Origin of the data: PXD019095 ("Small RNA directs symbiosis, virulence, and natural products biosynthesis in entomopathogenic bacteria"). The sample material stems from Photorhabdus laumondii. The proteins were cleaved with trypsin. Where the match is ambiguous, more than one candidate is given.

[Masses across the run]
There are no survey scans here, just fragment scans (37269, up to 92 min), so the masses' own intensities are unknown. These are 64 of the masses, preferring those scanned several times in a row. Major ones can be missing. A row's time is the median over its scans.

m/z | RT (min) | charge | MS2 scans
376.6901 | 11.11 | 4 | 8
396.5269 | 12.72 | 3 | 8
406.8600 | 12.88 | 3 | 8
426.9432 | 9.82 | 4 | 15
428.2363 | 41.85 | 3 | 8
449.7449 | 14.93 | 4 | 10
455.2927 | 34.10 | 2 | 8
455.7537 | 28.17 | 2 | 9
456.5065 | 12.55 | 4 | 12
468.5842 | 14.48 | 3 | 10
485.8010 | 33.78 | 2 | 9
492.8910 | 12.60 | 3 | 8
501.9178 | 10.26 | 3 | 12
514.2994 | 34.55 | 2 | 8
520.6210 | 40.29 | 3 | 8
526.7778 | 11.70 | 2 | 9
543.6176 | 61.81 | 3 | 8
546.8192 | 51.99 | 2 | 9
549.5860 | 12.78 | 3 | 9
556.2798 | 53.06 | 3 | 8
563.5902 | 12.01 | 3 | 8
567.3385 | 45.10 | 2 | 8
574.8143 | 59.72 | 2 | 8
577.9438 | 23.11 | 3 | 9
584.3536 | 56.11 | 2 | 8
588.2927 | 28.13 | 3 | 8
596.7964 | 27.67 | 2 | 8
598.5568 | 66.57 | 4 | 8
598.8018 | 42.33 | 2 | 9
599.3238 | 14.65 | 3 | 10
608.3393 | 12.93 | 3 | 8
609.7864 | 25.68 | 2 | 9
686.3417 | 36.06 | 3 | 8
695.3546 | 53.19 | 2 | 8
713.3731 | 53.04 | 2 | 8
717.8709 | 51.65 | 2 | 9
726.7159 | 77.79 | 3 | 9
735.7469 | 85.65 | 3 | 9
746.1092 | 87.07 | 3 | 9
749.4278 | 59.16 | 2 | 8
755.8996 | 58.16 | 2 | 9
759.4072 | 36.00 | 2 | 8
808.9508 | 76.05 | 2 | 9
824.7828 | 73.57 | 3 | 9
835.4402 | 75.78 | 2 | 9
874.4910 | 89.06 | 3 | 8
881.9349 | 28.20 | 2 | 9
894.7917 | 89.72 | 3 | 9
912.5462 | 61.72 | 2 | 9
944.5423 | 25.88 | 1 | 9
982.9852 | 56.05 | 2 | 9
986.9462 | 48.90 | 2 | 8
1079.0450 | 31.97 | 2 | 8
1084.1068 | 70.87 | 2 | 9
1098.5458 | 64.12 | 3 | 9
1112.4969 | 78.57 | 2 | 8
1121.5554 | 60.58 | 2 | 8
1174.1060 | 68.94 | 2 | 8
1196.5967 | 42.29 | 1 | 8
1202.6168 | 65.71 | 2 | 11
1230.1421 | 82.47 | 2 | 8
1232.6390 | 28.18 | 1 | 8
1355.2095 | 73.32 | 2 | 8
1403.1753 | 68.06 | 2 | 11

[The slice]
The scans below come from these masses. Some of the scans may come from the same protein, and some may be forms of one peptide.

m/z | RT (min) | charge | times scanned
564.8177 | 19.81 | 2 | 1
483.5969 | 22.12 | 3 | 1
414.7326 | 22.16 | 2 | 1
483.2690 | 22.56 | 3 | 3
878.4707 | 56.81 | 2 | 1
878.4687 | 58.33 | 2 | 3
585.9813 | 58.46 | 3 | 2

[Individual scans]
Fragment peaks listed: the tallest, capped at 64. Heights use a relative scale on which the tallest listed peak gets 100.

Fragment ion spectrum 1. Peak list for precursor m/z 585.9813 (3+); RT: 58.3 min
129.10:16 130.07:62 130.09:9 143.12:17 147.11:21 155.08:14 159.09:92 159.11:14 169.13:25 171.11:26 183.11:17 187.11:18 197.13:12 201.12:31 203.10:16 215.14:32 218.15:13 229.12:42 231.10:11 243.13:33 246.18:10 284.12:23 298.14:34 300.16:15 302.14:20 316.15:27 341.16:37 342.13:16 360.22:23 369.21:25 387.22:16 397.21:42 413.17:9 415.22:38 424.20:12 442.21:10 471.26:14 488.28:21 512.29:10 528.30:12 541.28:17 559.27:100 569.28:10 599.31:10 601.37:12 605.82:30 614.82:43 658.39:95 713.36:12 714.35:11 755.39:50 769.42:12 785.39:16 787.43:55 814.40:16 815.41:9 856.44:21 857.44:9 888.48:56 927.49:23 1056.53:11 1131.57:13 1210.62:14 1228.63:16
Hits:
  LDSVIPGWTEGLQNVK [confident, 99%]
Source protein: Peptidyl-prolyl cis-trans isomerase (fkpA, A0A6L9JSC1)
Peak annotations: 147.11 (y1 +K) | 246.18 (y2 +V) | 360.22 (y3 +N) | 488.28 (y4 +Q) | 601.37 (y5 +L) | 658.39 (y6 +G) | 787.43 (y7 +E) | 888.48 (y8 +T) | 1228.63 (y11 +PGW) | 614.82 (y11²⁺) | 229.12 (b2 +LD) | 316.15 (b3 +S) | 415.22 (b4 +V) | 528.30 (b5 +I) | 129.10 (y1-H2O) | 130.09 (y1-NH3) | 471.26 (y4-NH3) | 769.42 (y7-H2O) | 1210.62 (y11-H2O) | 605.82 (y11-H2O²⁺) | 298.14 (b3-H2O) | 397.21 (b4-H2O) | 201.12 (a2) | 387.22 (a4) | 143.12 (GL-CO internal) | 155.08 (PG internal) | 159.11 (SV-CO internal) | 171.11 (GL internal) | 187.11 (SV internal) | 203.10 (TE-CO internal) | 231.10 (TE internal) | 284.12 (DSV-H2O internal) | 300.16 (EGL internal) | 302.14 (DSV internal) | 341.16 (PGW internal) | 442.21 (PGWT internal) | 159.09 (imm(W))

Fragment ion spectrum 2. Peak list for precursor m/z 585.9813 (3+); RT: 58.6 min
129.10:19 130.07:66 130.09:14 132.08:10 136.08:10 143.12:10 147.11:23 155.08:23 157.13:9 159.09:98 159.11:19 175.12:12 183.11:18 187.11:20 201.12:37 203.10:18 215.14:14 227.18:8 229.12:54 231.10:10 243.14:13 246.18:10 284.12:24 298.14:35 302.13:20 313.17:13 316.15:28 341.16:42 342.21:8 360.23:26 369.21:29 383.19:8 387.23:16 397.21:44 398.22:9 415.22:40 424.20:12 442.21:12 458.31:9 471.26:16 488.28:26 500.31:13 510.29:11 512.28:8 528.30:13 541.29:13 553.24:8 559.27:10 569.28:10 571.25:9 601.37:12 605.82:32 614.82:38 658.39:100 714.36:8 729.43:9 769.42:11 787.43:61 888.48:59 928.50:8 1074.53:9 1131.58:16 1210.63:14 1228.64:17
Same precursor as scan 1 and at about the same time. The peaks in common include scan 1's y3, y4, y5, y6, y7, y8, y11 and y11²⁺.
Hits:
  LDSVIPGWTEGLQNVK [confident, 99%]
Source protein: Peptidyl-prolyl cis-trans isomerase (fkpA, A0A6L9JSC1)
Peak annotations: 147.11 (y1 +K) | 246.18 (y2 +V) | 360.23 (y3 +N) | 488.28 (y4 +Q) | 601.37 (y5 +L) | 658.39 (y6 +G) | 787.43 (y7 +E) | 888.48 (y8 +T) | 1131.58 (y10 +GW) | 1228.64 (y11 +P) | 614.82 (y11²⁺) | 229.12 (b2 +LD) | 316.15 (b3 +S) | 415.22 (b4 +V) | 528.30 (b5 +I) | 129.10 (y1-H2O) | 130.09 (y1-NH3) | 471.26 (y4-NH3) | 769.42 (y7-H2O) | 1210.63 (y11-H2O) | 605.82 (y11-H2O²⁺) | 298.14 (b3-H2O) | 397.21 (b4-H2O) | 510.29 (b5-H2O) | 201.12 (a2) | 387.23 (a4) | 500.31 (a5) | 155.08 (PG internal) | 159.11 (SV-CO internal) | 187.11 (SV internal) | 203.10 (TE-CO internal) | 231.10 (TE internal) | 284.12 (DSV-H2O internal) | 302.13 (DSV internal) | 341.16 (PGW internal) | 442.21 (PGWT internal) | 571.25 (PGWTE internal) | 159.09 (imm(W)) | 398.22 (b4-H2O isotope)

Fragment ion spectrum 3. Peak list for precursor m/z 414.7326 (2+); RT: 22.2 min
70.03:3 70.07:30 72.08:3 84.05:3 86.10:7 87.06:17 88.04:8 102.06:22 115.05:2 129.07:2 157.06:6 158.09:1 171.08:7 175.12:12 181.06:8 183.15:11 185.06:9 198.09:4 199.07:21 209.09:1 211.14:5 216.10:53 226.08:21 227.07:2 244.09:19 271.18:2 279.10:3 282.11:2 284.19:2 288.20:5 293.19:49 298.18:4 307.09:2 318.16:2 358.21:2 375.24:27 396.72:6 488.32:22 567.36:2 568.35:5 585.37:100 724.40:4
Hits:
  NEPLSIR [confident, 99%]
Source protein: Peptidyl-prolyl cis-trans isomerase (fkpA, A0A6L9JSC1)
Peak annotations: 175.12 (y1 +R) | 288.20 (y2 +I) | 375.24 (y3 +S) | 488.32 (y4 +L) | 585.37 (y5 +P) | 293.19 (y5²⁺) | 244.09 (b2 +NE) | 158.09 (y1-NH3) | 271.18 (y2-NH3) | 358.21 (y3-NH3) | 567.36 (y5-H2O) | 568.35 (y5-NH3) | 284.19 (y5-H2O²⁺) | 226.08 (b2-H2O) | 227.07 (b2-NH3) | 87.06 (a1) | 216.10 (a2) | 183.15 (PL-CO internal) | 211.14 (PL internal) | 298.18 (PLS internal) | 70.07 (imm(P)) | 84.05 (imm(E-H2O)) | 86.10 (imm(L/I)) | 102.06 (imm(E))

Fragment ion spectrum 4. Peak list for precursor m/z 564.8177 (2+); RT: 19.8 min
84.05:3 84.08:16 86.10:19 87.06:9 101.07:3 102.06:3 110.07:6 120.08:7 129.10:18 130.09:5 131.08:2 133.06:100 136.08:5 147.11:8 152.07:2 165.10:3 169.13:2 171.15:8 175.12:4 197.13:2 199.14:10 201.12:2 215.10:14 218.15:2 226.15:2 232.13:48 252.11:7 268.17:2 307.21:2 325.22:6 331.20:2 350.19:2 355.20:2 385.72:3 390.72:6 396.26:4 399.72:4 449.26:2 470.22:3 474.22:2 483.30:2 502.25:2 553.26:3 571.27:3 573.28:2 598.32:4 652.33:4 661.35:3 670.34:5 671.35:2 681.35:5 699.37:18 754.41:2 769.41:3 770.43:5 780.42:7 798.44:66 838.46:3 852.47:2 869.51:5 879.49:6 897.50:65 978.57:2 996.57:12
Hits:
  KPVASDTVVVN [confident, 99%]
Source protein: Peptidyl-prolyl cis-trans isomerase (fkpA, A0A6L9JSC1)
Peak annotations: 133.06 (y1 +N) | 232.13 (y2 +V) | 331.20 (y3 +V) | 226.15 (b2 +KP) | 325.22 (b3 +V) | 396.26 (b4 +A) | 483.30 (b5 +S) | 598.32 (b6 +D) | 699.37 (b7 +T) | 350.19 (b7²⁺) | 798.44 (b8 +V) | 399.72 (b8²⁺) | 897.50 (b9 +V) | 449.26 (b9²⁺) | 996.57 (b10 +V) | 215.10 (y2-NH3) | 307.21 (b3-H2O) | 681.35 (b7-H2O) | 780.42 (b8-H2O) | 390.72 (b8-H2O²⁺) | 879.49 (b9-H2O) | 770.43 (a8) | 869.51 (a9) | 169.13 (PV-CO internal) | 171.15 (VV-CO internal) | 197.13 (PV internal) | 199.14 (VV internal) | 201.12 (TV internal) | 268.17 (PVA internal) | 355.20 (PVAS internal) | 470.22 (PVASD internal) | 571.27 (PVASDT internal) | 84.08 (imm(K-NH3)) | 87.06 (imm(N))

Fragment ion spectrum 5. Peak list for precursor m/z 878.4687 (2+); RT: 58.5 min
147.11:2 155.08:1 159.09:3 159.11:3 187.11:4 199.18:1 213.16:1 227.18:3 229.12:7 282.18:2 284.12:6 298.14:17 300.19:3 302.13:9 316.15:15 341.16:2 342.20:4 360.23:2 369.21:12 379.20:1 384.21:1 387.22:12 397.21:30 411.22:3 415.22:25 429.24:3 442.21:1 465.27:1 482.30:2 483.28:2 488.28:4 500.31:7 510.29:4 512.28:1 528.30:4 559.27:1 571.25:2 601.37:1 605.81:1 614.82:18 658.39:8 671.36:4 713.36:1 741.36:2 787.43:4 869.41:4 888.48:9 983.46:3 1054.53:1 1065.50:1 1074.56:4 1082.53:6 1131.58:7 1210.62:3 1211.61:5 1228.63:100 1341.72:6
The same neutral mass as scan 1, at another charge and at about the same time. The peaks in common include that scan's y3, y4, y5, y6, y7, y8, y11 and y11²⁺.
Hits:
  LDSVIPGWTEGLQNVK [confident, 99%]
Source protein: Peptidyl-prolyl cis-trans isomerase (fkpA, A0A6L9JSC1)
Peak annotations: 147.11 (y1 +K) | 360.23 (y3 +NV) | 488.28 (y4 +Q) | 601.37 (y5 +L) | 658.39 (y6 +G) | 787.43 (y7 +E) | 888.48 (y8 +T) | 1074.56 (y9 +W) | 1131.58 (y10 +G) | 1228.63 (y11 +P) | 614.82 (y11²⁺) | 1341.72 (y12 +I) | 671.36 (y12²⁺) | 229.12 (b2 +LD) | 316.15 (b3 +S) | 415.22 (b4 +V) | 528.30 (b5 +I) | 1210.62 (y11-H2O) | 1211.61 (y11-NH3) | 605.81 (y11-H2O²⁺) | 298.14 (b3-H2O) | 397.21 (b4-H2O) | 510.29 (b5-H2O) | 387.22 (a4) | 500.31 (a5) | 155.08 (PG internal) | 159.11 (SV-CO internal) | 187.11 (SV internal) | 213.16 (VI internal) | 282.18 (SVI-H2O internal) | 284.12 (DSV-H2O internal) | 300.19 (SVI internal) | 302.13 (DSV internal) | 341.16 (PGW internal) | 442.21 (PGWT internal) | 571.25 (PGWTE internal) | 159.09 (imm(W))

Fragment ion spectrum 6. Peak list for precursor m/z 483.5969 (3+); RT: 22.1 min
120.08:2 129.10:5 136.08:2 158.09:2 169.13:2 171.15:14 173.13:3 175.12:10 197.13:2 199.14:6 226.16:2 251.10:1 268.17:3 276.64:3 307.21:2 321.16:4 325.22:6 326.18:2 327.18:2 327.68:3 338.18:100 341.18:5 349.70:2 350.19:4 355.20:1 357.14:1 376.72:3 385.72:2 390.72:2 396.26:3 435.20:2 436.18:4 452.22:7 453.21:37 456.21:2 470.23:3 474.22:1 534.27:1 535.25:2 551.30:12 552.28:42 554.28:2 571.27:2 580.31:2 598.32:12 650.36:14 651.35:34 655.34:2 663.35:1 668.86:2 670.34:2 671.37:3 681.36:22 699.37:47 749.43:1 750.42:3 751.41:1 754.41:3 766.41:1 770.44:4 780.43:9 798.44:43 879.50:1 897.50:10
Compared with scan 4, the neutral mass is about 320.15 Da heavier. The peaks in common include that scan's b2, b3, b4, b6, b7, b7²⁺, b8 and b9. Shifted by that mass: scan 4's y1 to 453.21 (y3 here), y2 to 552.28 (y4 here), y3 to 651.35 (y5 here).
Hits:
  KPVASDTVVVN[Deamidated]YR [fairly confident, 90%]
Source protein: Peptidyl-prolyl cis-trans isomerase (fkpA, A0A6L9JSC1)
Peak annotations: 175.12 (y1 +R) | 338.18 (y2 +Y) | 453.21 (y3 +N[Deamidated]) | 552.28 (y4 +V) | 276.64 (y4²⁺) | 651.35 (y5 +V) | 326.18 (y5²⁺) | 750.42 (y6 +V) | 226.16 (b2 +KP) | 325.22 (b3 +V) | 396.26 (b4 +A) | 598.32 (b6 +SD) | 699.37 (b7 +T) | 350.19 (b7²⁺) | 798.44 (b8 +V) | 897.50 (b9 +V) | 158.09 (y1-NH3) | 321.16 (y2-NH3) | 435.20 (y3-H2O) | 436.18 (y3-NH3) | 534.27 (y4-H2O) | 535.25 (y4-NH3) | 554.28 (y10-NH3²⁺) | 307.21 (b3-H2O) | 580.31 (b6-H2O) | 681.36 (b7-H2O) | 341.18 (b7-H2O²⁺) | 780.43 (b8-H2O) | 390.72 (b8-H2O²⁺) | 879.50 (b9-H2O) | 671.37 (a7) | 770.44 (a8) | 169.13 (PV-CO internal) | 171.15 (VV-CO internal) | 197.13 (PV internal) | 199.14 (VV internal) | 268.17 (PVA internal) | 355.20 (PVAS internal) | 470.23 (PVASD internal) | 571.27 (PVASDT internal) | 136.08 (imm(Y)) | 751.41 (y6 isotope)

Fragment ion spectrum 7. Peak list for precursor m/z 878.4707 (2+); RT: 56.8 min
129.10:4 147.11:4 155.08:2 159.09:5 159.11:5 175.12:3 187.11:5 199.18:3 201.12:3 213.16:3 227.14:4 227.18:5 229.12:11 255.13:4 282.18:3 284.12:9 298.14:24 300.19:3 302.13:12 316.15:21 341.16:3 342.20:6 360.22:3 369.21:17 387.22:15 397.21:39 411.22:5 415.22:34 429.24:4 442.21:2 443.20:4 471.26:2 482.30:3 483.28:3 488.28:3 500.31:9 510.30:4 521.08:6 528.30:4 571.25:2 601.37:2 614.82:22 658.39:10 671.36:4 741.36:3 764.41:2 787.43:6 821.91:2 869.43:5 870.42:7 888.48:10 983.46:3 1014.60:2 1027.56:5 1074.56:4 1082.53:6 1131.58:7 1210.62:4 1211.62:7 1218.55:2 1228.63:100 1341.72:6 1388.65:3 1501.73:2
The same precursor as scan 5, but 2 min earlier. The peaks in common include scan 5's y7, y8, y9, y10, y11, y11²⁺, y12 and y12²⁺.
Hits:
  LDSVIPGWTEGLQNVK [confident, 99%]
Source protein: Peptidyl-prolyl cis-trans isomerase (fkpA, A0A6L9JSC1)
Peak annotations: 147.11 (y1 +K) | 360.22 (y3 +NV) | 488.28 (y4 +Q) | 601.37 (y5 +L) | 658.39 (y6 +G) | 787.43 (y7 +E) | 888.48 (y8 +T) | 1074.56 (y9 +W) | 1131.58 (y10 +G) | 1228.63 (y11 +P) | 614.82 (y11²⁺) | 1341.72 (y12 +I) | 671.36 (y12²⁺) | 764.41 (y14²⁺ +SV) | 229.12 (b2 +LD) | 316.15 (b3 +S) | 415.22 (b4 +V) | 528.30 (b5 +I) | 129.10 (y1-H2O) | 471.26 (y4-NH3) | 1210.62 (y11-H2O) | 1211.62 (y11-NH3) | 298.14 (b3-H2O) | 397.21 (b4-H2O) | 510.30 (b5-H2O) | 201.12 (a2) | 387.22 (a4) | 500.31 (a5) | 155.08 (PG internal) | 159.11 (SV-CO internal) | 187.11 (SV internal) | 213.16 (VI internal) | 282.18 (SVI-H2O internal) | 284.12 (DSV-H2O internal) | 300.19 (SVI internal) | 302.13 (DSV internal) | 341.16 (PGW internal) | 442.21 (PGWT internal) | 571.25 (PGWTE internal) | 159.09 (imm(W))

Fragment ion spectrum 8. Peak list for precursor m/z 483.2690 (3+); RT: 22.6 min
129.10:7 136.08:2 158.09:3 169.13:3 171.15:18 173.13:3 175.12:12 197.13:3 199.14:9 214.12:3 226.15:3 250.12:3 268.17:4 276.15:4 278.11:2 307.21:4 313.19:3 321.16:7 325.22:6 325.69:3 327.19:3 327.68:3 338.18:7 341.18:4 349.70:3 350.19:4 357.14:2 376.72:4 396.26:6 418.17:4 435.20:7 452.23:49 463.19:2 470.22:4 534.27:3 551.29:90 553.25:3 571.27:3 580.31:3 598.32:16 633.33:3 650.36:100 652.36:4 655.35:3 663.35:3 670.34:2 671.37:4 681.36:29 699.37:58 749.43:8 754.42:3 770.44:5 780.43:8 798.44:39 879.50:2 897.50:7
Relative to scan 6, this peptide measures about 0.98 Da lighter. The peaks in common include that scan's b4, b6, b7, b7²⁺, b8, b9, y1 and y2. Shifted by that mass, divided by the ion's charge: scan 6's y3 to 452.23, y4 to 551.29, y4²⁺ to 276.15, y5 to 650.36, y5²⁺ to 325.69.
Hits:
  KPVASDTVVVNYR [confident, 99%]
Source protein: Peptidyl-prolyl cis-trans isomerase (fkpA, A0A6L9JSC1)
Peak annotations: 175.12 (y1 +R) | 338.18 (y2 +Y) | 452.23 (y3 +N) | 551.29 (y4 +V) | 276.15 (y4²⁺) | 650.36 (y5 +V) | 325.69 (y5²⁺) | 749.43 (y6 +V) | 226.15 (b2 +KP) | 325.22 (b3 +V) | 396.26 (b4 +A) | 598.32 (b6 +SD) | 699.37 (b7 +T) | 350.19 (b7²⁺) | 798.44 (b8 +V) | 897.50 (b9 +V) | 158.09 (y1-NH3) | 321.16 (y2-NH3) | 435.20 (y3-NH3) | 534.27 (y4-NH3) | 633.33 (y5-NH3) | 307.21 (b3-H2O) | 580.31 (b6-H2O) | 681.36 (b7-H2O) | 341.18 (b7-H2O²⁺) | 780.43 (b8-H2O) | 879.50 (b9-H2O) | 671.37 (a7) | 770.44 (a8) | 169.13 (PV-CO internal) | 171.15 (VV-CO internal) | 197.13 (PV internal) | 199.14 (VV internal) | 214.12 (VN internal) | 250.12 (NY-CO internal) | 268.17 (PVA internal) | 278.11 (NY internal) | 313.19 (VVN internal) | 470.22 (PVASD internal) | 571.27 (PVASDT internal) | 136.08 (imm(Y))

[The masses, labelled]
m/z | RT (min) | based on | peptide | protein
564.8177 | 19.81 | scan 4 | KPVASDTVVVN | fkpA
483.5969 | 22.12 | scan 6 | KPVASDTVVVN[Deamidated]YR | fkpA
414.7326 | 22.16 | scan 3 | NEPLSIR | fkpA
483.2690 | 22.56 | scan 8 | KPVASDTVVVNYR | fkpA
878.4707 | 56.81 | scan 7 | LDSVIPGWTEGLQNVK | fkpA
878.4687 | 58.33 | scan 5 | LDSVIPGWTEGLQNVK | fkpA
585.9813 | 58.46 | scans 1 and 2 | LDSVIPGWTEGLQNVK | fkpA

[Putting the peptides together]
- Scans 1, 2, 3, 4, 5, 6, 7 and 8: 4 peptides of Peptidyl-prolyl cis-trans isomerase (fkpA, A0A6L9JSC1). These scans cover residues 159-171 and 187-209 of its 254 residues.